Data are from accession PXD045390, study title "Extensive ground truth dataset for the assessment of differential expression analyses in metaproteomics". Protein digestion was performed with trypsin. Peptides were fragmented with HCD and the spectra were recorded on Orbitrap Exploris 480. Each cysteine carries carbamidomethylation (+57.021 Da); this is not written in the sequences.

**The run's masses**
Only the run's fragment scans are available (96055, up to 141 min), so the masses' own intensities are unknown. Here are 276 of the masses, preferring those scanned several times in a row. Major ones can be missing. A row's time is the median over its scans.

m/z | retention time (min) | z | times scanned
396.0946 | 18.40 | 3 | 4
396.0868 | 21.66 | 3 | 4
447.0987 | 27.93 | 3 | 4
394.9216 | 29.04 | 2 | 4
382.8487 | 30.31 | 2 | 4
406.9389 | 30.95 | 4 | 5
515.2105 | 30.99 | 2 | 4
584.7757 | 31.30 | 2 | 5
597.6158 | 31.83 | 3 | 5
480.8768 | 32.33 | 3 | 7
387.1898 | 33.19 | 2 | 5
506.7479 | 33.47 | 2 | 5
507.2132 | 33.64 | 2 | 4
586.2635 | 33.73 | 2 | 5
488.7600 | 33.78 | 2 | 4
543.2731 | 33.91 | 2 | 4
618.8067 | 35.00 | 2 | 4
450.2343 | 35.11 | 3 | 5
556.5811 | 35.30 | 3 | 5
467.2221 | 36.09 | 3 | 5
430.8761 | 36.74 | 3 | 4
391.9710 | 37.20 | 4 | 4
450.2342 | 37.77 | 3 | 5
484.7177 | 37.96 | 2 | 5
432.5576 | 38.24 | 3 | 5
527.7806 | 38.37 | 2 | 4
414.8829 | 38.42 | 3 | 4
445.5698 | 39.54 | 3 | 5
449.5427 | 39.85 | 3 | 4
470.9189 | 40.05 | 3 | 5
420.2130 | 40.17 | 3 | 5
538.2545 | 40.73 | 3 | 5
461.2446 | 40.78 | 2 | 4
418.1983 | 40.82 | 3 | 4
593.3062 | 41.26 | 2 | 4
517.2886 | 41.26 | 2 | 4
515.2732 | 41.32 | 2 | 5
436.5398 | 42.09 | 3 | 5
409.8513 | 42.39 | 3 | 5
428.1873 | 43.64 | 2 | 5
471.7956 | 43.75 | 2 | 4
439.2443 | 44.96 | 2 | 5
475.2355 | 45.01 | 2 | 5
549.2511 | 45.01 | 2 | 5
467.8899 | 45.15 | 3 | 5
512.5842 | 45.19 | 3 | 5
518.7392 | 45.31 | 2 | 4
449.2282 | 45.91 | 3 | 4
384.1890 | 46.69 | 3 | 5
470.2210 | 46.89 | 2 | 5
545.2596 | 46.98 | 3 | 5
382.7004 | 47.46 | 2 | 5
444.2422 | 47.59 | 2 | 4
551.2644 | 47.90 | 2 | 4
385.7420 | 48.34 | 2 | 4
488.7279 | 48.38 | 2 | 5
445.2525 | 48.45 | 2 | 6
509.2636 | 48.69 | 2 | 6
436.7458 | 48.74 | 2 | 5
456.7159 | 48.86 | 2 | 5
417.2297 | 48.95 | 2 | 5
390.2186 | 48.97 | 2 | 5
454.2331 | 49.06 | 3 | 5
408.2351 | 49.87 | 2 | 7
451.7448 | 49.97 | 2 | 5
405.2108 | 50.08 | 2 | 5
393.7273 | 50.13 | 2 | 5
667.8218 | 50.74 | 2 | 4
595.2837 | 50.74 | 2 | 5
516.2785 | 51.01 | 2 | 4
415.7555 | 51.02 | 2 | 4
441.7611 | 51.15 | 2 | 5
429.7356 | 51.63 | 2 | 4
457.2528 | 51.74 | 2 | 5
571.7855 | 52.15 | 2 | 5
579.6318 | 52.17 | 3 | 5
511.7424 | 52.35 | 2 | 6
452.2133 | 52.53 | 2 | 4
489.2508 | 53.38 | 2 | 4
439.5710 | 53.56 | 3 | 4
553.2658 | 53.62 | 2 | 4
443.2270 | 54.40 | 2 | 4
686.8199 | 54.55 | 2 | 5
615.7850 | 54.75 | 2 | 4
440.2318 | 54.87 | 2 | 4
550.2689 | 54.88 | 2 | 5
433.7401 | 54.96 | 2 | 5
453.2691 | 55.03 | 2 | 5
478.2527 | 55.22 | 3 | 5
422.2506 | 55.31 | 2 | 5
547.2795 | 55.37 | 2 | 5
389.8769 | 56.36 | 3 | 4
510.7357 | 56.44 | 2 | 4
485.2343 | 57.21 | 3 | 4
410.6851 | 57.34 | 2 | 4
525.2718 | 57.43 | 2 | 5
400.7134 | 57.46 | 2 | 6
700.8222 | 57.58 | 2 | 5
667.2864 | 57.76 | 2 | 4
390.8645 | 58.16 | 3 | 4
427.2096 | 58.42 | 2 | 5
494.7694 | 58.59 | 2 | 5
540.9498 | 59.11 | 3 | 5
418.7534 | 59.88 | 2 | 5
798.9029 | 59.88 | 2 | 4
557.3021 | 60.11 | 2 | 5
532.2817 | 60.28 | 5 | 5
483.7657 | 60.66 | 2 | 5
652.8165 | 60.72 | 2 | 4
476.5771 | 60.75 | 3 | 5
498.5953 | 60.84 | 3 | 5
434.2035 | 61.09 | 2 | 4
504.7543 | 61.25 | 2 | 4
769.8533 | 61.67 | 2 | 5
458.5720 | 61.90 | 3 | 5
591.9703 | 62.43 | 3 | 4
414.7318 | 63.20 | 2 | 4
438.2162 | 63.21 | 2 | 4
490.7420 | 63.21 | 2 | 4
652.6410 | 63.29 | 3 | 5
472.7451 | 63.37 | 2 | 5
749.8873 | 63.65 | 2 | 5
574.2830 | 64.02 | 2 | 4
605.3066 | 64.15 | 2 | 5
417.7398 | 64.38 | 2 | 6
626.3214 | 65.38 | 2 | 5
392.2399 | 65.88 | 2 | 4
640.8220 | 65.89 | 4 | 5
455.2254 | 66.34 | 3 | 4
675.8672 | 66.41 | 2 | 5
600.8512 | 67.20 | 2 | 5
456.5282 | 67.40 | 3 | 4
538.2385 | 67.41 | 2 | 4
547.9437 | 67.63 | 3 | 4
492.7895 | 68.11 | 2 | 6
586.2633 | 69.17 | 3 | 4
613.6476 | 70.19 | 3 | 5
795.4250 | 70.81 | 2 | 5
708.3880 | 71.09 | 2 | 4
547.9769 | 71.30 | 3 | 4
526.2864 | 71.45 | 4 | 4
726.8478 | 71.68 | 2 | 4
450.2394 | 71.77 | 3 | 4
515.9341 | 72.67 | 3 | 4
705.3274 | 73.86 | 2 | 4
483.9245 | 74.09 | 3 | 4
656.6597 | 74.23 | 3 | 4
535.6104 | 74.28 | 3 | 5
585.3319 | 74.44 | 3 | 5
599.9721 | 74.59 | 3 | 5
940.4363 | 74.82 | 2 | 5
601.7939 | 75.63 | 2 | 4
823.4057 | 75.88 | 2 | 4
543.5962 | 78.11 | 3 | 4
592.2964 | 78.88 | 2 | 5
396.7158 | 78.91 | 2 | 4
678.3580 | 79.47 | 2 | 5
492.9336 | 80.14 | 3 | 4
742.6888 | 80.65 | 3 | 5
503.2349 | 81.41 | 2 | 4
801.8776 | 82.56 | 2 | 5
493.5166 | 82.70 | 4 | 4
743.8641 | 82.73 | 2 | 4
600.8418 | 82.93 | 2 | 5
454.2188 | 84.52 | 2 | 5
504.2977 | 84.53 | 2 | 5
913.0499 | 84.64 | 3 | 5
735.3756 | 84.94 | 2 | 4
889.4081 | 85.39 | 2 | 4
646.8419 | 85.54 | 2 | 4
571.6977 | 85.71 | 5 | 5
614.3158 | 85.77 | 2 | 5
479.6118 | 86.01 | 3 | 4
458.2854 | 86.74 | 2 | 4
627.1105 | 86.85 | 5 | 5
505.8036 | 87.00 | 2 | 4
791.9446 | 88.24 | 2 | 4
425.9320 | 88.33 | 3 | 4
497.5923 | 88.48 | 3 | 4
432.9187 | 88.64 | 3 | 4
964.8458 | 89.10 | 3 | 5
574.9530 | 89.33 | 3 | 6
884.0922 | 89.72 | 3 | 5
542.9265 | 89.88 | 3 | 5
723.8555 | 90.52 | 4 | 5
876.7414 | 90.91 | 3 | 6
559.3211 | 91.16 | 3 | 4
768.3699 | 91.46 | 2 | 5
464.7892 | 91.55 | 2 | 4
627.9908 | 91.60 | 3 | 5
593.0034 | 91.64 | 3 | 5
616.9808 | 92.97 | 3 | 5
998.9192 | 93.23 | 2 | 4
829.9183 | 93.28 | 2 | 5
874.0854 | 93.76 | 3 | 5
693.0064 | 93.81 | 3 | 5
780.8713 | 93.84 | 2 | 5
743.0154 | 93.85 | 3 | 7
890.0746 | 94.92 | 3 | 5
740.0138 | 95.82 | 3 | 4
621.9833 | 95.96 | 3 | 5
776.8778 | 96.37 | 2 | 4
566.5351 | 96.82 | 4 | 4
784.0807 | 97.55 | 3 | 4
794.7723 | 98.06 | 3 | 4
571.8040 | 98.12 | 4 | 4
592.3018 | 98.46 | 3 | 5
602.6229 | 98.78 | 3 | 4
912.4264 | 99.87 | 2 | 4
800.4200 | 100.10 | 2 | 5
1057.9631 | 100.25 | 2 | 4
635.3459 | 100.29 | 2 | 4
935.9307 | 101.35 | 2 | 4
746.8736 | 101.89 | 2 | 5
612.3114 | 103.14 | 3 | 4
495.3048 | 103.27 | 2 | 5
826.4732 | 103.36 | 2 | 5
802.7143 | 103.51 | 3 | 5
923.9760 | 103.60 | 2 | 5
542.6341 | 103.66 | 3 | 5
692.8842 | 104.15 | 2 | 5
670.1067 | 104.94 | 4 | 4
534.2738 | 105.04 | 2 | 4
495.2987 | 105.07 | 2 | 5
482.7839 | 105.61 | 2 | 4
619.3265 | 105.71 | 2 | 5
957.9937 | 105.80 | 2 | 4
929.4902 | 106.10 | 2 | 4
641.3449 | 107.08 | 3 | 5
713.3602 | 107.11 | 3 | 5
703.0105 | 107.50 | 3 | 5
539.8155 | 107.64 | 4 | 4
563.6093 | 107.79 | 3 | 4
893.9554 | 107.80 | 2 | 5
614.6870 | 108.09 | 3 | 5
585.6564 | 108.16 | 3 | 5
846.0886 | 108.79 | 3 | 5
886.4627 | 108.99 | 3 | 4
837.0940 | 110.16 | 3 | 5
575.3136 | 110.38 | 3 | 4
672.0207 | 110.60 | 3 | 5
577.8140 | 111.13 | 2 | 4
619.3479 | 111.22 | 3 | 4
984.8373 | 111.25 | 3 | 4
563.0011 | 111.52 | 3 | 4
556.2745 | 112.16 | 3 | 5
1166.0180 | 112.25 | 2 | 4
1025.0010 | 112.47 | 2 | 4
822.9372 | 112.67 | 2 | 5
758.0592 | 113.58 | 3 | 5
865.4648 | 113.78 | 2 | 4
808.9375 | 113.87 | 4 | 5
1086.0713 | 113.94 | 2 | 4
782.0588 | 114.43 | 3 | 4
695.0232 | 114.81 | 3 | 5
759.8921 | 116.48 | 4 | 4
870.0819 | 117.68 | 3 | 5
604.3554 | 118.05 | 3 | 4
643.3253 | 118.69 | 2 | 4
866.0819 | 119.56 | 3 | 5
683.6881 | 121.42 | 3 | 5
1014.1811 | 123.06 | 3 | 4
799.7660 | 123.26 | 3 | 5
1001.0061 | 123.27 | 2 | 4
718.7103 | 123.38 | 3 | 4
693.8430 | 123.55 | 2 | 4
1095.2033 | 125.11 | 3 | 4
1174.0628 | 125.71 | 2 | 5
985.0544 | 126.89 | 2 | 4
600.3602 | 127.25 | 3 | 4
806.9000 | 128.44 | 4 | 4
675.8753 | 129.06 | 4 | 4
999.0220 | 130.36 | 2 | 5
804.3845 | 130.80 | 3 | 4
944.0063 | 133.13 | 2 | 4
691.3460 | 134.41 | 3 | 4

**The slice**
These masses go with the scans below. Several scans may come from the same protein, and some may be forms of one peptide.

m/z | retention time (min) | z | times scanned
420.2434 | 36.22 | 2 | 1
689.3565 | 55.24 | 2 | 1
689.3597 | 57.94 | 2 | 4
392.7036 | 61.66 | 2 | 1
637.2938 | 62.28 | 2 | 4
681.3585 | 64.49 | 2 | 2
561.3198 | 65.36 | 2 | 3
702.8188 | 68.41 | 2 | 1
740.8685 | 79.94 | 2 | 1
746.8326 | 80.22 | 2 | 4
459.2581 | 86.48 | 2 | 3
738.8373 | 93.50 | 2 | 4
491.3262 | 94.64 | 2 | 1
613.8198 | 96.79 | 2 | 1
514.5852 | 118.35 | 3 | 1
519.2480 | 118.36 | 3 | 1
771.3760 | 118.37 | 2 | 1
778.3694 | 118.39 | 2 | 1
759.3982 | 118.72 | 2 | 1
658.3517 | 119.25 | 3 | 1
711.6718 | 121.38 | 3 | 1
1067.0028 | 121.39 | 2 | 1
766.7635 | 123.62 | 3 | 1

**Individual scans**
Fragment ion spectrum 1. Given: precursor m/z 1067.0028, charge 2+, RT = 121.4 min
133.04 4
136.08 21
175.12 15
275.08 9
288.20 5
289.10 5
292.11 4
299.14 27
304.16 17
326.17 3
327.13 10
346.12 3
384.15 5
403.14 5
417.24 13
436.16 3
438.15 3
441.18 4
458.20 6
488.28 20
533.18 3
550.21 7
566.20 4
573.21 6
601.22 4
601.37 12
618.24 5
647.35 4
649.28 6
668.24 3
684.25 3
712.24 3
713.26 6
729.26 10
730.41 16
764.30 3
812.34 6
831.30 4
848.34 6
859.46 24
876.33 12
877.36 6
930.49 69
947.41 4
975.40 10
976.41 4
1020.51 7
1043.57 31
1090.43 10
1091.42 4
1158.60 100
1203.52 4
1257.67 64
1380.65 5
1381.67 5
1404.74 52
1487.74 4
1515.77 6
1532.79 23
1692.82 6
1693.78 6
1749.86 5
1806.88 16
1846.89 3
Possible identities:
1. YYGGCQFVDIAEELAIER, 0.99
Protein: Serine hydroxymethyltransferase (glyA, Q1MIU5, Rhizobium johnstonii)
Assignments:
imm C(cam)	133.04
imm Y	136.08
y(1)	175.12
internal-GGC	275.08
internal-CQ	289.10
a(2)	299.14
y(2)	304.16
b(2)	327.13
internal-GCQ	346.12
b(3)	384.15
internal-GGCQ	403.14
y(3)	417.24
internal-CQF	436.16
internal-YGGC	438.15
b(4)	441.18
y(4)	488.28
y(5)	601.37
b(6)-NH3	712.24
b(6)	729.26
y(6)	730.41
a(7)	848.34
y(7)	859.46
b(7)	876.33
y(8)	930.49
a(8)	947.41
b(8)	975.40
y(9)	1043.57
b(9)	1090.43
y(10)	1158.60
b(10)	1203.52
y(11)	1257.67
y(12)	1404.74
y(13)-NH3	1515.77
y(13)	1532.79
y(14)	1692.82
y(15)	1749.86
y(16)	1806.88

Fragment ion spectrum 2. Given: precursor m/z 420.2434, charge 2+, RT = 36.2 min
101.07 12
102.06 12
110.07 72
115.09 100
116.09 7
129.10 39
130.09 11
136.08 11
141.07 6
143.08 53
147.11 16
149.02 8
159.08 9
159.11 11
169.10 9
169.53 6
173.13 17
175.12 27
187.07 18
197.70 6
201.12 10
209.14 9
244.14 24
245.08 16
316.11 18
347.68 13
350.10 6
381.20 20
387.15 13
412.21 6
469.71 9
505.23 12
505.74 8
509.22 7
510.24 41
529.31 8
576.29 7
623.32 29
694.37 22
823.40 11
Possible identities: no confident match

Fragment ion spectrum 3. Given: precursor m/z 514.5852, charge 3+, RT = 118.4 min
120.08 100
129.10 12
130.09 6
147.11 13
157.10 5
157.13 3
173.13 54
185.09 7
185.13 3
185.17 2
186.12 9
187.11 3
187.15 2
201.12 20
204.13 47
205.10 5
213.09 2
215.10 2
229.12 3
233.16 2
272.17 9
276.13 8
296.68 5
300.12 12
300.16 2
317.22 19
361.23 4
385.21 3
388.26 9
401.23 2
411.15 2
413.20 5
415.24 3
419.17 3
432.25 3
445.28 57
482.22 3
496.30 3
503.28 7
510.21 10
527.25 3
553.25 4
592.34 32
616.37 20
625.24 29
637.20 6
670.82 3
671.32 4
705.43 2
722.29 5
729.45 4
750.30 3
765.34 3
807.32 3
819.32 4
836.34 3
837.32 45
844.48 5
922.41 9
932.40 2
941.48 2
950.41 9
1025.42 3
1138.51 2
Possible identities:
1. SLADVDPDIFGAIGK + an aluminium ion in place of three protons (+23.958 Da) (site open), 0.90
Protein: Serine hydroxymethyltransferase (glyA, Q1MIU5, Rhizobium johnstonii)
Assignments:
imm F	120.08
y(1)-H2O	129.10
y(1)-NH3	130.09
y(1)	147.11
internal-LA-CO	157.13
a(2)	173.13
internal-DP-CO	185.09
internal-LA	185.13
y(2)-H2O	186.12
y(2)-NH3	187.11
b(2)	201.12
y(2)	204.13
internal-FG	205.10
internal-DP	213.09
internal-VD	215.10
internal-DI	229.12
internal-FGA	276.13
y(6)^2	296.68
y(3)	317.22
y(4)	388.26
b(4)	411.15
y(5)	445.28
a(5)	482.22
b(5)	510.21
y(6)	592.34
b(6)	625.24
y(7)	705.43
b(7)	722.29
b(8)	837.32
a(9)	922.41
b(9)-H2O	932.40
b(9)	950.41

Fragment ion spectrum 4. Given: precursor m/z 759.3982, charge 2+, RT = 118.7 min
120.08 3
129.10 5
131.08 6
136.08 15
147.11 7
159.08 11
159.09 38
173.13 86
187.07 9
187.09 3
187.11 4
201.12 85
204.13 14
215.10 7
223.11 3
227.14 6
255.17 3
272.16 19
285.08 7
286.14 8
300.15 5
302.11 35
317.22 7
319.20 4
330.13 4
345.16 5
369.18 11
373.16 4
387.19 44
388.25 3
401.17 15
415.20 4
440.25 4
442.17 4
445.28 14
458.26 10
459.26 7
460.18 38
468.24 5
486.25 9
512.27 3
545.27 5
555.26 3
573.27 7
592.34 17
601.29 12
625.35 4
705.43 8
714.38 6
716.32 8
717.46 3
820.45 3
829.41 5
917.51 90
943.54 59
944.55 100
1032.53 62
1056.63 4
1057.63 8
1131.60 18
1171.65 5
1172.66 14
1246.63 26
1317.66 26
Relative to scan 3, this peptide measures about 23.95 Da lighter. Shared peaks include that scan's b(2), y(1), y(2), y(3), y(4), y(5), y(6) and y(7). Moved by the same mass: that scan's b(4) to 387.19, b(5) to 486.25.
Possible identities:
1. SLADVDPDIFGAIGK, 0.99
Protein: Serine hydroxymethyltransferase (glyA, Q1MIU5, Rhizobium johnstonii)
Assignments:
imm F	120.08
y(1)-H2O	129.10
y(1)	147.11
internal-AD-CO	159.08
a(2)	173.13
internal-AD	187.07
y(2)-NH3	187.11
b(2)	201.12
y(2)	204.13
internal-DV	215.10
b(3)	272.16
internal-ADV	286.14
internal-LAD	300.15
y(3)	317.22
internal-DVD	330.13
b(4)-H2O	369.18
b(4)	387.19
y(4)	388.25
internal-ADVD	401.17
y(5)	445.28
a(5)	458.26
y(9)^2	459.26
b(5)-H2O	468.24
b(5)	486.25
y(6)	592.34
y(7)	705.43
y(8)	820.45
y(9)	917.51
y(10)	1032.53
y(11)	1131.60
y(12)	1246.63
y(13)	1317.66

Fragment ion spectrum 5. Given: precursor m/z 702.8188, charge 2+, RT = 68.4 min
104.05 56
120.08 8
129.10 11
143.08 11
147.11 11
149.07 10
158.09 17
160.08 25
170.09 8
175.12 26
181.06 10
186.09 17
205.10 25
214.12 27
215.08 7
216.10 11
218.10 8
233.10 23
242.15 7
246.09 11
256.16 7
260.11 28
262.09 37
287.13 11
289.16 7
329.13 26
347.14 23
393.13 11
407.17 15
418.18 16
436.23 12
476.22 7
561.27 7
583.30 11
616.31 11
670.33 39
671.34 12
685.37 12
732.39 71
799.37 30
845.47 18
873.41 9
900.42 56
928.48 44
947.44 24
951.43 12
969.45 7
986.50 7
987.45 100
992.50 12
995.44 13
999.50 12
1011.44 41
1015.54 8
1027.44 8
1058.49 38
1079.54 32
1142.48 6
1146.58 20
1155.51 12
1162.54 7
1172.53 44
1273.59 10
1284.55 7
Possible identities:
1. MTNASTESFFNR, 0.90
Protein: Serine hydroxymethyltransferase (glyA, Q1MIU5, Rhizobium johnstonii)
Assignments:
imm M	104.05
imm F	120.08
y(1)-NH3	158.09
y(1)	175.12
internal-NA	186.09
a(2)	205.10
b(2)-H2O	215.08
internal-TN	216.10
b(2)	233.10
internal-TNA	287.13
y(2)	289.16
b(3)-H2O	329.13
b(3)	347.14
b(4)	418.18
y(3)	436.23
y(4)	583.30
y(5)	670.33
y(6)	799.37
y(7)	900.42
y(8)	987.45
y(9)	1058.49
y(10)-NH3	1155.51
y(10)	1172.53
y(11)	1273.59
Apparently also in the isolation window: AAALSM(+15.99)IPTSTGAAK, 2+, precursor 703.38. Ions: b(2) 143.08, y(1) 147.11, b(3) 214.12, b(6) 561.27, y(8) 732.39, y(9) 845.47, y(10) 992.50, y(11) 1079.54

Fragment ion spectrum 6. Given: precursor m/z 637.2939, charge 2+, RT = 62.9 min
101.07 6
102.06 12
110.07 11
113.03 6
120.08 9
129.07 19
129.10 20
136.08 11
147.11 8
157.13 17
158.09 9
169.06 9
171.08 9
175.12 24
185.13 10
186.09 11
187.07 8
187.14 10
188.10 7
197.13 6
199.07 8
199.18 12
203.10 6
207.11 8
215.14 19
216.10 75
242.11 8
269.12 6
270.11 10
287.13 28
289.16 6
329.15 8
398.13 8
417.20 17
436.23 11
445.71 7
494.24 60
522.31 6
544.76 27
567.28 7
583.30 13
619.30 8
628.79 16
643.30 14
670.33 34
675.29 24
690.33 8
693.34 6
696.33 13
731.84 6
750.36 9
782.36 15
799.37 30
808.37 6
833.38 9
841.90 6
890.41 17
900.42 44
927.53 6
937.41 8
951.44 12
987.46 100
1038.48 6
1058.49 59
Relative to scan 5, this peptide measures about 131.05 Da lighter. Recurring here: that scan's y(2), y(3), y(4), y(5), y(6), y(7), y(8) and y(9). Shifted by that mass: that scan's b(4) to 287.13 (b(3) here).
Possible identities:
1. TNASTESFFNR, 0.99
Protein: Serine hydroxymethyltransferase (glyA, Q1MIU5, Rhizobium johnstonii)
Assignments:
imm E	102.06
imm F	120.08
y(1)-NH3	158.09
y(1)	175.12
internal-NA	186.09
a(2)	188.10
b(2)-NH3	199.07
b(2)	216.10
b(3)-H2O	269.12
b(3)-NH3	270.11
b(3)	287.13
y(2)	289.16
y(3)	436.23
y(4)	583.30
y(5)	670.33
y(6)	799.37
y(7)	900.42
y(8)	987.46
y(9)	1058.49

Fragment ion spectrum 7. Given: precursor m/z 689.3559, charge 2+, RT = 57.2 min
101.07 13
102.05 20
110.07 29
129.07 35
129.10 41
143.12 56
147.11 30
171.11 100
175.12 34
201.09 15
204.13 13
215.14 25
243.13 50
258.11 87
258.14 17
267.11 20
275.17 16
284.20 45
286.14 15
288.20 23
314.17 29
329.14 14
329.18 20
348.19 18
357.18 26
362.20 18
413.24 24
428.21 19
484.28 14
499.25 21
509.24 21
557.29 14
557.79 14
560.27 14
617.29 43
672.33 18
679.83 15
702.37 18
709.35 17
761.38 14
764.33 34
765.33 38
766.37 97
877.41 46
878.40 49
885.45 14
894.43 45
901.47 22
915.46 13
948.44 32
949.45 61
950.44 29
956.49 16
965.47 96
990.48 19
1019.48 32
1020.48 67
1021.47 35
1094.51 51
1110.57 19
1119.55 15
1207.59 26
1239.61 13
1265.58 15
Possible identities:
1. AVLEAQGSIM(+15.99)TNK, 0.99
Protein: Serine hydroxymethyltransferase (glyA, Q1MIU5, Rhizobium johnstonii)
Assignments:
imm Q	101.07
imm E	102.05
y(1)-H2O	129.10
a(2)	143.12
y(1)	147.11
b(2)	171.11
internal-GSI	258.14
b(3)	284.20
internal-LEA	314.17
internal-EAQ	329.14
y(3)	362.20
b(4)	413.24
b(5)	484.28
y(4)	509.24
y(7)-CH4SO	702.37
y(6)	709.35
y(7)	766.37
y(8)-NH3	877.41
y(8)-NH3+i	878.40
y(8)	894.43
y(9)-CH4SO	901.47
y(9)-NH3	948.44
y(9)	965.47
y(10)	1094.51
y(11)	1207.59

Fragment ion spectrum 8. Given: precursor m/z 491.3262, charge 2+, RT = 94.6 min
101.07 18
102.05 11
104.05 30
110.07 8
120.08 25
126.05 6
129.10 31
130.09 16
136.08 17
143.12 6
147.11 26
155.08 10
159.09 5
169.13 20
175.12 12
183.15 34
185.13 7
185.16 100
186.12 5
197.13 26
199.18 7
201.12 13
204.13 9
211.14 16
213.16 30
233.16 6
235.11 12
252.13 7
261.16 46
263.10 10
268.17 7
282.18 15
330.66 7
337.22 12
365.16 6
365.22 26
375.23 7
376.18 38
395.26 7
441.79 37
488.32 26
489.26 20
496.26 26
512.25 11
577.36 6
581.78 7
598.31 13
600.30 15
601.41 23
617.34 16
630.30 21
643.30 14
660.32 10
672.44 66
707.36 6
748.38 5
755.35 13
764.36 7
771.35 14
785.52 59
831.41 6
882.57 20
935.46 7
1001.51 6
Possible identities:
1. VPLALLVTR, 0.99
Protein: Uncharacterized protein (RL0821, Q7WYR0, Rhizobium johnstonii)
Assignments:
a(2)	169.13
y(1)	175.12
b(2)	197.13
internal-PLA	282.18
y(3)	375.23
internal-PLAL	395.26
y(8)^2	441.79
y(4)	488.32
y(5)	601.41
y(6)	672.44
y(7)	785.52
y(8)	882.57

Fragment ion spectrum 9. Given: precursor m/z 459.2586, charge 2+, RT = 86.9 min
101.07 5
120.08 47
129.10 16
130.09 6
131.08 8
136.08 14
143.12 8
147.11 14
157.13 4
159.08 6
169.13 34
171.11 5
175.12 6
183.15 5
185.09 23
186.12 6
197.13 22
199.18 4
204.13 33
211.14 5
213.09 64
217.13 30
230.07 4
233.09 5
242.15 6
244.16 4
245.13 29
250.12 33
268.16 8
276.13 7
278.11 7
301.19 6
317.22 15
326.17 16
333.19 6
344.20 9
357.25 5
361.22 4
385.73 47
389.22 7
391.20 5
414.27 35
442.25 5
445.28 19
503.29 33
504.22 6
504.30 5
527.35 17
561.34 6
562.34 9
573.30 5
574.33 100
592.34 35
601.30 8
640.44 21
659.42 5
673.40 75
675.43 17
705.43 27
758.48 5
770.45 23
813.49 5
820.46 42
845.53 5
Against scan 4, the neutral mass is about 600.28 Da lighter. Recurring here: that scan's y(1), y(2), y(3), y(5), y(6), y(7) and y(8).
Possible identities:
1. PDIFGAIGK, 0.99
Protein: Serine hydroxymethyltransferase (glyA, Q1MIU5, Rhizobium johnstonii)
Assignments:
imm F	120.08
y(1)-H2O	129.10
y(1)-NH3	130.09
y(1)	147.11
a(2)	185.09
y(2)-H2O	186.12
y(2)	204.13
b(2)	213.09
internal-GAI	242.15
internal-FGA	276.13
y(3)	317.22
b(3)	326.17
internal-IFGA	389.22
y(5)	445.28
a(6)	573.30
y(6)	592.34
b(6)	601.30
y(7)	705.43
y(8)	820.46

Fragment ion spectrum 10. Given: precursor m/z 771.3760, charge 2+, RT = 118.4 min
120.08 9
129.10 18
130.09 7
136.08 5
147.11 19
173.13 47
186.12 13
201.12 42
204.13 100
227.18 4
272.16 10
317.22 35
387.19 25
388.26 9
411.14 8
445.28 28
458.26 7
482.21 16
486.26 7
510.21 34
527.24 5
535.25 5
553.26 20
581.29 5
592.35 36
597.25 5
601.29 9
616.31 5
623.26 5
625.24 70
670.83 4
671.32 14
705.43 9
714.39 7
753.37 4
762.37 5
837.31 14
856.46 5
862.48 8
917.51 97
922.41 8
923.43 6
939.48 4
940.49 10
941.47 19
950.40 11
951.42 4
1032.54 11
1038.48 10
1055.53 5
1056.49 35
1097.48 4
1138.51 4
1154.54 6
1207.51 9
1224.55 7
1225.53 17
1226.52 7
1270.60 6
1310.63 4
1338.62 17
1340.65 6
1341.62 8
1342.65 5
The same neutral mass as scan 3, at another charge and at about the same time. A modification may sit on another residue here, which would move the fragments between the two sites. The peaks in common include that scan's b(9), y(1), y(2), y(3), y(4), y(5), y(6) and y(7).
Possible identities:
1. SLADVDPDIFGAIGK plus an aluminium ion in place of three protons (+23.958 Da), site not determined, 0.90
Protein: Serine hydroxymethyltransferase (glyA, Q1MIU5, Rhizobium johnstonii)
Assignments:
imm F	120.08
y(1)-H2O	129.10
y(1)-NH3	130.09
y(1)	147.11
a(2)	173.13
y(2)-H2O	186.12
b(2)	201.12
y(2)	204.13
b(3)	272.16
y(3)	317.22
b(4)	387.19
y(4)	388.26
y(5)	445.28
a(5)	458.26
b(5)	486.26
y(6)	592.35
a(6)	597.25
internal-PDIFGA	601.29
b(6)	625.24
y(13)^2	671.32
y(7)	705.43
prec-H2O^2	762.37
b(8)	837.31
y(9)	917.51
a(9)	922.41
b(9)	950.40
y(10)-H2O	1038.48
y(10)	1056.49
b(10)	1097.48
b(12)-H2O	1207.51
b(12)	1225.53
y(12)	1270.60
b(13)	1338.62
y(13)	1341.62

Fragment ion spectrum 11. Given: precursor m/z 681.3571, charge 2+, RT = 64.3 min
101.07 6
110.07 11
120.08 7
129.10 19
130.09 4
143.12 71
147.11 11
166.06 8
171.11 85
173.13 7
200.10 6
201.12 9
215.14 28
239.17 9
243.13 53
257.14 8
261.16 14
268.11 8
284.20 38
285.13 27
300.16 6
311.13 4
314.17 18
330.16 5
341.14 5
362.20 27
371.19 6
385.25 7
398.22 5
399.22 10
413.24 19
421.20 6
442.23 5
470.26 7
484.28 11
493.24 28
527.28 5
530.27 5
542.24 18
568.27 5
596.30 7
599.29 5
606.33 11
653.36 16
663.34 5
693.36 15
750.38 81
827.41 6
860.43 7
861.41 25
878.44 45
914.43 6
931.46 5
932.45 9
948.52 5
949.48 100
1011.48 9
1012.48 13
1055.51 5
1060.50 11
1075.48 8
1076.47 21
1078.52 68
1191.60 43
Against scan 7, the neutral mass is about 16.00 Da lighter. Shared peaks include that scan's b(2), b(3), b(4), b(5), y(1) and y(3). Shifted by that mass: scan 7's y(4) to 493.24, y(6) to 693.36, y(7) to 750.38, y(8) to 878.44, y(9) to 949.48.
Possible identities:
1. AVLEAQGSIMTNK, 0.99
Protein: Serine hydroxymethyltransferase (glyA, Q1MIU5, Rhizobium johnstonii)
Assignments:
imm Q	101.07
y(1)-H2O	129.10
y(1)-NH3	130.09
a(2)	143.12
y(1)	147.11
b(2)	171.11
internal-SI-CO	173.13
internal-AQ	200.10
internal-SI	201.12
internal-LE-CO	215.14
internal-LE	243.13
y(2)	261.16
b(3)	284.20
internal-LEA	314.17
y(3)	362.20
b(4)	413.24
internal-LEAQ	442.23
b(5)	484.28
y(4)	493.24
y(11)^2	596.30
y(5)	606.33
y(6)	693.36
y(7)	750.38
y(8)-H2O	860.43
y(8)-NH3	861.41
y(8)	878.44
y(9)-H2O	931.46
y(9)-NH3	932.45
y(9)	949.48
y(10)-H2O	1060.50
y(10)	1078.52
y(11)	1191.60

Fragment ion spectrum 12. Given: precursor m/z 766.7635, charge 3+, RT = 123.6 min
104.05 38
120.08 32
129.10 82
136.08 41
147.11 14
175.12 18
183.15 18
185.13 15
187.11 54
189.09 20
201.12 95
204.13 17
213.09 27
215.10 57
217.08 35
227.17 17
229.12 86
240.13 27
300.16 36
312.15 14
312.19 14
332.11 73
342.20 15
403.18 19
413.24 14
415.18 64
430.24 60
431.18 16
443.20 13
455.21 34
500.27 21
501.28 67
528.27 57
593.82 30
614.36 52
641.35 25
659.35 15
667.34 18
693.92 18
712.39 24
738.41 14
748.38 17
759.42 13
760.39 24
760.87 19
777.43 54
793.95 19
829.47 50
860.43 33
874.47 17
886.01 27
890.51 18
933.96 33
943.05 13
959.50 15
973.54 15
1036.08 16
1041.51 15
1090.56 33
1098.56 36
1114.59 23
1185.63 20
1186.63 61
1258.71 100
Possible identities:
1. DLADLLAAEKPGTLLYLAGTPR, 0.90
2. DLADLIAAEKPGTLLYLAGTPR, 0.05
I/L variants: identical fragment masses.
Protein: Uroporphyrinogen-III synthase (RL4496, Q1MAQ6, Rhizobium johnstonii)
Assignments under the best match:
imm Y	136.08
y(1)	175.12
internal-LA	185.13
a(2)	201.12
internal-LL	227.17
b(2)	229.12
b(3)	300.16
internal-DLL	342.20
internal-LADL	413.24
b(4)	415.18
y(4)	430.24
a(5)	500.27
y(5)	501.28
b(5)	528.27
y(6)	614.36
b(6)	641.35
y(13)^2	693.92
b(7)	712.39
y(7)-H2O	759.42
y(7)	777.43
y(15)^2	793.95
y(16)^2	829.47
y(17)^2	886.01
y(8)	890.51
y(12)	1258.71

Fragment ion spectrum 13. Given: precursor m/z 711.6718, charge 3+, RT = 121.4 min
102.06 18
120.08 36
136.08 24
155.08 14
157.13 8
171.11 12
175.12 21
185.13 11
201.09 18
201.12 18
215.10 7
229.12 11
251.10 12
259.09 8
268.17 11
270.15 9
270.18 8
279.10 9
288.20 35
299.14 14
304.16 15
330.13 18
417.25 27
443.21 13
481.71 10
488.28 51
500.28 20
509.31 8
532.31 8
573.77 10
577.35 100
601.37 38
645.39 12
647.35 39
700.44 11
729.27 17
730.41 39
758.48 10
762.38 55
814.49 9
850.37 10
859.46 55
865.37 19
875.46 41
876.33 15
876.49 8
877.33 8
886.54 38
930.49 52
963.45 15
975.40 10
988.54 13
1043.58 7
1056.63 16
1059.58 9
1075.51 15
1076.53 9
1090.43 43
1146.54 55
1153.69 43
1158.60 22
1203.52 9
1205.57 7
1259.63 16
Same neutral mass as scan 1, in a different charge state and at about the same time. The peaks in common include that scan's y(3), y(4), y(5), y(6), y(7), y(8), y(9) and y(10).
Possible identities:
1. YYGGCQFVDIAEELAIER, 0.99
Protein: Serine hydroxymethyltransferase (glyA, Q1MIU5, Rhizobium johnstonii)
Assignments:
imm E	102.06
imm F	120.08
imm Y	136.08
y(1)	175.12
a(2)	299.14
y(2)	304.16
internal-AEE	330.13
y(3)	417.25
internal-IAEE	443.21
y(4)	488.28
y(5)	601.37
b(6)	729.27
y(6)	730.41
y(7)	859.46
b(7)	876.33
y(8)	930.49
b(8)	975.40
y(9)	1043.58
b(9)	1090.43
y(10)	1158.60
b(10)	1203.52
Apparently also in the isolation window: DYVSRDEPLAILDFPDIR, 3+, precursor 712.03. Ions: b(2) 279.10, y(2) 288.20, y(4) 500.28, y(5) 647.35, y(6) 762.38, b(7) 865.37, y(7) 875.46, y(8) 988.54, y(9) 1059.58, b(9) 1075.51, b(10) 1146.54, b(11) 1259.63

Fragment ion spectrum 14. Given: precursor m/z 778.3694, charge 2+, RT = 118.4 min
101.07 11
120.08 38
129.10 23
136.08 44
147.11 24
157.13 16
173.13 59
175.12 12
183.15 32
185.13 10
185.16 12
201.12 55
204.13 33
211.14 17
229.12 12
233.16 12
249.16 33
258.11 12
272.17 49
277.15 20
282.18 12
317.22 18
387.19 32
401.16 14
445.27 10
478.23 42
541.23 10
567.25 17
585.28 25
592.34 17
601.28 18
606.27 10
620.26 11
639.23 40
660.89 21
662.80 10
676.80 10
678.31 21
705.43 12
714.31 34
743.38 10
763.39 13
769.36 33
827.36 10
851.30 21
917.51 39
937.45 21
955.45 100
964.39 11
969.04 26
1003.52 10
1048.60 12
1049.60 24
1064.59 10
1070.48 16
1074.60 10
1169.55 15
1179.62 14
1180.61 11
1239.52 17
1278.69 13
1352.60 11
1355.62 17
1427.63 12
Relative to scan 4, this peptide measures about 37.94 Da heavier. Recurring here: scan 4's b(2), b(4), y(1), y(2), y(3), y(5), y(6) and y(7). Shifted by that mass, divided by the ion's charge: that scan's y(9) to 955.45, y(9)^2 to 478.23, y(10) to 1070.48, y(11) to 1169.55, y(13) to 1355.62.
Possible identities:
1. SLADVDPDIFGAIGK plus a calcium ion in place of two protons (+37.947 Da), site not determined, 0.90
Protein: Serine hydroxymethyltransferase (glyA, Q1MIU5, Rhizobium johnstonii)
Assignments:
imm F	120.08
y(1)-H2O	129.10
y(1)	147.11
internal-LA-CO	157.13
a(2)	173.13
internal-LA	185.13
b(2)	201.12
y(2)	204.13
y(3)	317.22
b(4)	387.19
internal-ADVD	401.16
y(5)	445.27
y(9)^2	478.23
y(11)^2	585.28
y(6)	592.34
b(6)	601.28
y(13)^2	678.31
y(7)	705.43
prec-H2O^2	769.36
y(9)-H2O	937.45
y(9)	955.45
b(9)	964.39
y(10)	1070.48
y(11)	1169.55
b(12)	1239.52
b(13)	1352.60
y(13)	1355.62

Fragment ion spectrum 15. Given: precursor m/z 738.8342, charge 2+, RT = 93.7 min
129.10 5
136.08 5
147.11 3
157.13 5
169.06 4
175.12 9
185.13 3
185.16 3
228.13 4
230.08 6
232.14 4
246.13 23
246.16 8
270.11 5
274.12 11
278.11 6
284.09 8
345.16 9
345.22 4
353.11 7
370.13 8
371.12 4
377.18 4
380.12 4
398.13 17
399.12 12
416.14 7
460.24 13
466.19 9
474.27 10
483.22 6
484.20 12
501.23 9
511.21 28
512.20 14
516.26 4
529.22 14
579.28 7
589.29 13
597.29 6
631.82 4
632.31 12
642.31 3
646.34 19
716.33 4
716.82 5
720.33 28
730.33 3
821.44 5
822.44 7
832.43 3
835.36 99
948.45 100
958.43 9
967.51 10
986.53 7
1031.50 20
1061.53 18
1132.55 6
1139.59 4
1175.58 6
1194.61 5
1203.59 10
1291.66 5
Possible identities:
1. EGDNLLDMDEVAR, 0.99
Protein: Serine hydroxymethyltransferase (glyA, Q1MIU5, Rhizobium johnstonii)
Assignments:
b(2)-H2O	169.06
y(1)	175.12
internal-NL	228.13
internal-DN	230.08
y(2)	246.16
b(3)-H2O	284.09
y(3)	345.22
b(4)-H2O	398.13
b(4)-NH3	399.12
b(4)	416.14
y(4)	474.27
a(5)	501.23
b(5)-H2O	511.21
b(5)-NH3	512.20
b(5)	529.22
y(5)	589.29
b(6)	642.31
y(6)	720.33
prec-NH3^2	730.33
y(7)	835.36
y(8)	948.45
y(9)	1061.53
y(10)	1175.58
Apparently also in the isolation window: CIATPDM(+15.99)MPLVGR, 2+, precursor 738.85. Ions: y(2) 232.14, b(2) 274.12, b(3) 345.16, y(9) 1031.50, y(10) 1132.55, y(11) 1203.59

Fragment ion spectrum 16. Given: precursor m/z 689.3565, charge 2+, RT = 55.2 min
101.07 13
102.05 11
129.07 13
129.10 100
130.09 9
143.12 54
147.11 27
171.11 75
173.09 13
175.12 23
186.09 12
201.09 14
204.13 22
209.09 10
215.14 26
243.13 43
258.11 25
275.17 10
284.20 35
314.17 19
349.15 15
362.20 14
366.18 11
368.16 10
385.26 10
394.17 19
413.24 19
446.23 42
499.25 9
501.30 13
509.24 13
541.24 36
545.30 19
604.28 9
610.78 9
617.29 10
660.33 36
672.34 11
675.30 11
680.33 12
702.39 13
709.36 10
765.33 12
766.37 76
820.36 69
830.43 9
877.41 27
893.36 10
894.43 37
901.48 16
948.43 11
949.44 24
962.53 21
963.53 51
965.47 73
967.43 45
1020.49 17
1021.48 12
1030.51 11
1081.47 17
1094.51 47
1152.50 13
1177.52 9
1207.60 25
Same precursor as scan 7, but 2 min earlier. The peaks in common include scan 7's y(3), y(4), y(6), y(7), y(8), y(9), y(10) and y(11).
Possible identities:
1. AVLEAQGSIM(+15.99)TNK, 0.99
Protein: Serine hydroxymethyltransferase (glyA, Q1MIU5, Rhizobium johnstonii)
Assignments:
imm Q	101.07
imm E	102.05
y(1)-H2O	129.10
y(1)-NH3	130.09
a(2)	143.12
y(1)	147.11
b(2)	171.11
b(3)	284.20
internal-LEA	314.17
y(3)	362.20
b(4)	413.24
y(4)	509.24
y(6)	709.36
y(7)	766.37
y(8)-CH4SO	830.43
y(8)-NH3	877.41
y(8)	894.43
y(9)-CH4SO	901.48
y(9)	965.47
y(10)-CH4SO	1030.51
y(10)	1094.51
y(11)	1207.60
Apparently also in the isolation window: EPANFCDVGGGAGK, 2+, precursor 689.80. Ions: y(2) 204.13, y(3) 275.17, y(6) 446.23, y(7) 545.30, y(8) 660.33, y(9) 820.36, y(10) 967.43, y(11) 1081.47, y(12) 1152.50

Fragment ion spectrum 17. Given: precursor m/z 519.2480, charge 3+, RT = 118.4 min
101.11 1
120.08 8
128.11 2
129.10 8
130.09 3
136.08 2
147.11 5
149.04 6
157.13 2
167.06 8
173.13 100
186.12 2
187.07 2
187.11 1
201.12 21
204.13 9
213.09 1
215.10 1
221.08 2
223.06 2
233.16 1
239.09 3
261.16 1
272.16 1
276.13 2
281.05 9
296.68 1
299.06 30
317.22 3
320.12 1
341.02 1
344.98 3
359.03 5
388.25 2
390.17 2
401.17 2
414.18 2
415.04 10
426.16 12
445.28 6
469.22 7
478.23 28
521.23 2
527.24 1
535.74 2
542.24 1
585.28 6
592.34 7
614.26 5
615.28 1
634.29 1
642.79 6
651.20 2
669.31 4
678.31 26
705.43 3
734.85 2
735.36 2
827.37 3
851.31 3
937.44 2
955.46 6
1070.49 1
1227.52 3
The same neutral mass as scan 14, in a different charge state and at about the same time. Recurring here: that scan's y(5), y(6), y(7), y(9), y(9)^2, y(10), y(11)^2 and y(13)^2.
Possible identities:
1. SLADVDPDIFGAIGK plus a calcium ion in place of two protons (+37.947 Da), site not determined, 0.90
Protein: Serine hydroxymethyltransferase (glyA, Q1MIU5, Rhizobium johnstonii)
Assignments:
imm K	101.11
imm F	120.08
y(1)-H2O	129.10
y(1)-NH3	130.09
y(1)	147.11
a(2)	173.13
y(2)-H2O	186.12
internal-AD	187.07
y(2)-NH3	187.11
b(2)	201.12
y(2)	204.13
internal-DP	213.09
internal-DV	215.10
internal-IF-CO	233.16
internal-IF	261.16
b(3)	272.16
internal-FGA	276.13
y(6)^2	296.68
y(3)	317.22
y(4)	388.25
internal-ADVD	401.17
y(5)	445.28
y(9)-H2O^2	469.22
y(9)^2	478.23
y(10)^2	535.74
y(11)^2	585.28
y(6)	592.34
y(12)^2	642.79
y(13)-H2O^2	669.31
y(13)^2	678.31
y(7)	705.43
y(14)^2	734.85
y(14)^2+i	735.36
b(8)	851.31
y(9)-H2O	937.44
y(9)	955.46
y(10)	1070.49

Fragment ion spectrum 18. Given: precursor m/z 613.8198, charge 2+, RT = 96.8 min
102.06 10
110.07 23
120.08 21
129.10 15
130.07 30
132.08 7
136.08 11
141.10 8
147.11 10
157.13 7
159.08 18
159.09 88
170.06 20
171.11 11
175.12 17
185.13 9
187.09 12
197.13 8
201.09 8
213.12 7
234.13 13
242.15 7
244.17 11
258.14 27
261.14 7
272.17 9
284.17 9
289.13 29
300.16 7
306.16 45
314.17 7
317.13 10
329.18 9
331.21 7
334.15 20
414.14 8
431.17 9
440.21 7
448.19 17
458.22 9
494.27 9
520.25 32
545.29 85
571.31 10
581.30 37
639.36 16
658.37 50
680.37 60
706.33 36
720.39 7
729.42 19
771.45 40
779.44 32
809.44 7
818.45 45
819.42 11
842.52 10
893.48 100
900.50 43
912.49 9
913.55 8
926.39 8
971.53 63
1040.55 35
Possible identities:
1. WFNVVSYGVR, 0.99
Protein: Serine hydroxymethyltransferase (glyA, Q1MIU5, Rhizobium johnstonii)
Assignments:
imm F	120.08
imm Y	136.08
imm W	159.09
y(1)	175.12
a(2)	306.16
y(3)	331.21
b(2)	334.15
b(3)-NH3	431.17
b(3)	448.19
y(4)	494.27
y(5)	581.30
y(6)	680.37
y(7)	779.44
y(8)	893.48
y(9)	1040.55

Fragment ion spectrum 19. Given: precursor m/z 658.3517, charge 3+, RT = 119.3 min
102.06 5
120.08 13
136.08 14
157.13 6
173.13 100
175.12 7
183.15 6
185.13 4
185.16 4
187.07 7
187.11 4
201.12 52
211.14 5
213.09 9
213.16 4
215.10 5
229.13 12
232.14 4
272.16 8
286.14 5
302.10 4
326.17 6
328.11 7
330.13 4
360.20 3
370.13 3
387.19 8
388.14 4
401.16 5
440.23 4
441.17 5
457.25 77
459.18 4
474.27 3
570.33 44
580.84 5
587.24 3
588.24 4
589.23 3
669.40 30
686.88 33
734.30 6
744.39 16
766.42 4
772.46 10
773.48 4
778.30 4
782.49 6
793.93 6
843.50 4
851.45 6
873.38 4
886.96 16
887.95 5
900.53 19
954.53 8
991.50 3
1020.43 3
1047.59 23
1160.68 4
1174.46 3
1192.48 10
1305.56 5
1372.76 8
Compared with scan 4, the neutral mass is about 455.25 Da heavier. Shared peaks include scan 4's b(2), b(3) and b(4). Shifted by that mass: that scan's y(3) to 772.46 (y(7) here), y(4) to 843.50 (y(8) here), y(5) to 900.53 (y(9) here), y(6) to 1047.59 (y(10) here), y(7) to 1160.68 (y(11) here).
Possible identities:
1. SLADVDPDIFGAIGKELGR, 0.99
Protein: Serine hydroxymethyltransferase (glyA, Q1MIU5, Rhizobium johnstonii)
Assignments:
imm E	102.06
imm F	120.08
internal-LA-CO	157.13
a(2)	173.13
y(1)	175.12
internal-LA	185.13
internal-AD	187.07
internal-DV-CO	187.11
b(2)	201.12
internal-DP	213.09
internal-DV	215.10
y(2)	232.14
b(3)	272.16
internal-ADV	286.14
internal-PDI	326.17
internal-DPD	328.11
internal-DVD	330.13
b(4)	387.19
internal-ADVD	401.16
y(4)	474.27
y(11)^2	580.84
y(13)^2	686.88
y(14)^2	744.39
y(7)	772.46
y(15)^2	793.93
y(8)	843.50
y(16)^2	851.45
y(17)^2	886.96
y(9)	900.53
y(10)	1047.59
y(11)	1160.68
y(13)	1372.76
Apparently also in the isolation window: DGNTAFGDLEGDLVLPQGR, 3+, precursor 658.66. Ions: y(3) 360.20, y(4) 457.25, b(5) 459.18, y(5) 570.33, y(6) 669.40, b(8) 778.30, y(7) 782.49, y(9) 954.53, b(10) 1020.43, b(13) 1305.56

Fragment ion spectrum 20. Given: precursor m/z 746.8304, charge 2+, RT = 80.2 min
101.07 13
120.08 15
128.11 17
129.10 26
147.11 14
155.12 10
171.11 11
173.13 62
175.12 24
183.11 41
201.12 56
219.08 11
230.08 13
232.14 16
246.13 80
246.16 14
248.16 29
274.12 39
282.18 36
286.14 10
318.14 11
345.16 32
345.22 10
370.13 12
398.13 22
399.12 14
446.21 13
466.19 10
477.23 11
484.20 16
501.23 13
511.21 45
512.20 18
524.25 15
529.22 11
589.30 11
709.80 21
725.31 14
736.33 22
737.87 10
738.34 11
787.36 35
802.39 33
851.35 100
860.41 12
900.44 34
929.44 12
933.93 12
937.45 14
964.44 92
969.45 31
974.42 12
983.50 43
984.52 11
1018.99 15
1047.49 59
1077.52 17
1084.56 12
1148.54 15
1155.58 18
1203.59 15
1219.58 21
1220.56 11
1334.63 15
Against scan 15, this peptide measures about 15.99 Da heavier. The peaks in common include that scan's b(5), y(1), y(2) and y(3). Shifted by that mass: that scan's y(6) to 736.33, y(7) to 851.35, y(8) to 964.44, y(9) to 1077.52.
Possible identities:
1. EGDNLLDM(+15.99)DEVAR, 0.99
Protein: Serine hydroxymethyltransferase (glyA, Q1MIU5, Rhizobium johnstonii)
Assignments:
y(1)	175.12
y(2)	246.16
y(3)	345.22
b(4)-H2O	398.13
b(4)-NH3	399.12
a(5)	501.23
b(5)-H2O	511.21
b(5)-NH3	512.20
b(5)	529.22
y(6)	736.33
y(7)-CH4SO	787.36
y(7)	851.35
y(8)-CH4SO	900.44
y(8)	964.44
y(9)	1077.52
Apparently also in the isolation window: VTVAM(+15.99)VDAVMSGKEPEVNDTK, 3+, precursor 746.03. Ions: y(1) 147.11, b(2) 201.12, y(2) 248.16, y(4) 477.23, y(7) 802.39, y(11) 1203.59, y(12) 1334.63

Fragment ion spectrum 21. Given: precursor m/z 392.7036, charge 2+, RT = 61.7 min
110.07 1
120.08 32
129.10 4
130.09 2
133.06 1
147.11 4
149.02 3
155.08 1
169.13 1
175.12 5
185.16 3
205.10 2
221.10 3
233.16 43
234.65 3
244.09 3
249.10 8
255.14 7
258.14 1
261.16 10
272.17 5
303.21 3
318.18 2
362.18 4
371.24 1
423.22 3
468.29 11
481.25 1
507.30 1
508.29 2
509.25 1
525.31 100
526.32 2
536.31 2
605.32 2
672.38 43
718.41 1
Possible identities: unassigned
Part of the spectrum fits: IFGPVPR, 2+, precursor 393.24. Ions: y(1) 175.12, b(2) 261.16, y(2) 272.17, b(3) 318.18, y(3) 371.24, y(4) 468.29, y(5) 525.31, y(6) 672.38

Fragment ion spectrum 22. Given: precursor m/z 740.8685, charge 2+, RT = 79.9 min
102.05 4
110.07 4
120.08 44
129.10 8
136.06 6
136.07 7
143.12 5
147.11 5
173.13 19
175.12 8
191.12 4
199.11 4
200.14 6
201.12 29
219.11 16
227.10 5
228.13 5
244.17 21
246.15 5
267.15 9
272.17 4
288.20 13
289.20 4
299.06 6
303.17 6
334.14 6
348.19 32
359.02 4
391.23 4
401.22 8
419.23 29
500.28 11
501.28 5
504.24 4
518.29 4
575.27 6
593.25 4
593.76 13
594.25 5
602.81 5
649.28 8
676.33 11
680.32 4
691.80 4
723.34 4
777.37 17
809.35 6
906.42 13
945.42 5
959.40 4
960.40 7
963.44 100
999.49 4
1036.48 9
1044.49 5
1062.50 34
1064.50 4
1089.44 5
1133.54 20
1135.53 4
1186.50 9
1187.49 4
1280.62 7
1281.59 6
Possible identities:
1. SLFAVGETTAEEAR, 0.99
Protein: Uroporphyrinogen-III synthase (RL4496, Q1MAQ6, Rhizobium johnstonii)
Assignments:
imm E	102.05
imm F	120.08
a(2)	173.13
y(1)	175.12
internal-FA-CO	191.12
b(2)	201.12
internal-FA	219.11
internal-AVG	228.13
y(2)	246.15
b(3)	348.19
a(4)	391.23
b(4)-H2O	401.22
b(4)	419.23
b(5)-H2O	500.28
y(4)	504.24
b(5)	518.29
y(6)	676.33
y(7)	777.37
y(8)	906.42
y(9)-H2O	945.42
y(9)	963.44
y(10)-H2O	1044.49
y(10)	1062.50
y(11)	1133.54
y(12)	1280.62

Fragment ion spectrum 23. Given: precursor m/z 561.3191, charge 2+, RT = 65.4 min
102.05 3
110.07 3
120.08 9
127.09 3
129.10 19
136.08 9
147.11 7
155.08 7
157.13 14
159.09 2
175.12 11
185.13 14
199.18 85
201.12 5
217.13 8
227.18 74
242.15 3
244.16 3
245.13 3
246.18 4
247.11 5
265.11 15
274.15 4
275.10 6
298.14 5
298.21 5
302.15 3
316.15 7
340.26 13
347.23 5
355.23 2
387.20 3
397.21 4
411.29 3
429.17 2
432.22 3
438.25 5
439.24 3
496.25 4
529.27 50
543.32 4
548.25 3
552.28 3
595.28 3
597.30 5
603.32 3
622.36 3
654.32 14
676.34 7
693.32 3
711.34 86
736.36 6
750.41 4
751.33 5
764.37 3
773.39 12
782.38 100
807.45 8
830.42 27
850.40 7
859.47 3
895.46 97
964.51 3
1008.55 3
Possible identities:
1. LIIAGGTAYSR, 0.99
Protein: Serine hydroxymethyltransferase (glyA, Q1MIU5, Rhizobium johnstonii)
Assignments:
imm Y	136.08
internal-IA-CO	157.13
y(1)	175.12
internal-IA	185.13
a(2)	199.18
b(2)	227.18
internal-IAG	242.15
internal-IIA	298.21
b(3)	340.26
internal-IIAG	355.23
b(4)	411.29
y(4)	496.25
y(5)	597.30
y(6)	654.32
y(7)	711.34
y(8)-H2O	764.37
y(8)	782.38
y(9)	895.46
y(10)	1008.55
Apparently also in the isolation window: EYGPFPGAER, 2+, precursor 561.76. Ions: y(4) 432.22, y(5) 529.27, y(6) 676.34, y(7) 773.39, y(8) 830.42

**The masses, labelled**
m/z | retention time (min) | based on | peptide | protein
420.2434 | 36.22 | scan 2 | unlabelled | -
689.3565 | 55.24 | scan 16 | AVLEAQGSIM(+15.99)TNK | glyA
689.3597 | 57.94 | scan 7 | AVLEAQGSIM(+15.99)TNK | glyA
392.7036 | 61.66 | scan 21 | unlabelled | -
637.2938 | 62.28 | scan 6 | TNASTESFFNR | glyA
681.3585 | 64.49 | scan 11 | AVLEAQGSIMTNK | glyA
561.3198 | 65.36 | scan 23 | LIIAGGTAYSR | glyA
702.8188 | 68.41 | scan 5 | MTNASTESFFNR | glyA
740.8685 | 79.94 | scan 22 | SLFAVGETTAEEAR | Uroporphyrinogen-III synthase (Q1MAQ6)
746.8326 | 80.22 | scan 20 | EGDNLLDM(+15.99)DEVAR | glyA
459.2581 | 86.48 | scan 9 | PDIFGAIGK | glyA
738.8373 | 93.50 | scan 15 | EGDNLLDMDEVAR | glyA
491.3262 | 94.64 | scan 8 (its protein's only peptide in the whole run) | VPLALLVTR | Uncharacterized protein (Q7WYR0) (rests on one peptide)
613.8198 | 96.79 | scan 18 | WFNVVSYGVR | glyA
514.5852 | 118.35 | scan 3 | SLADVDPDIFGAIGK and an aluminium ion in place of three protons (+23.958 Da), position not fixed by the fragments | glyA
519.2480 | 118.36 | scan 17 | SLADVDPDIFGAIGK + a calcium ion in place of two protons (+37.947 Da) (site open) | glyA
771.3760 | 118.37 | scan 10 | SLADVDPDIFGAIGK with an aluminium ion in place of three protons (+23.958 Da) (unlocalised) | glyA
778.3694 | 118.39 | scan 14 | SLADVDPDIFGAIGK and a calcium ion in place of two protons (+37.947 Da), position not fixed by the fragments | glyA
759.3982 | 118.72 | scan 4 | SLADVDPDIFGAIGK | glyA
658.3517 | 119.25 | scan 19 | SLADVDPDIFGAIGKELGR | glyA
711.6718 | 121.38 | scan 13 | YYGGCQFVDIAEELAIER | glyA
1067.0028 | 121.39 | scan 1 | YYGGCQFVDIAEELAIER | glyA
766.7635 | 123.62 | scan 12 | DLADLLAAEKPGTLLYLAGTPR | Uroporphyrinogen-III synthase (Q1MAQ6)

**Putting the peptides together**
- Scans 1, 3, 4, 5, 6, 7, 9, 10, 11, 13, 14, 15, 16, 17, 18, 19, 20 and 23: 10 peptides of Serine hydroxymethyltransferase (glyA, Q1MIU5, Rhizobium johnstonii). These scans cover residues 1-31, 48-60, 70-87, 145-167 and 176-186 of its 432 residues.
- Scans 12 and 22: 2 peptides of Uroporphyrinogen-III synthase (RL4496, Q1MAQ6, Rhizobium johnstonii). These scans cover residues 77-90 and 106-127 of its 235 residues.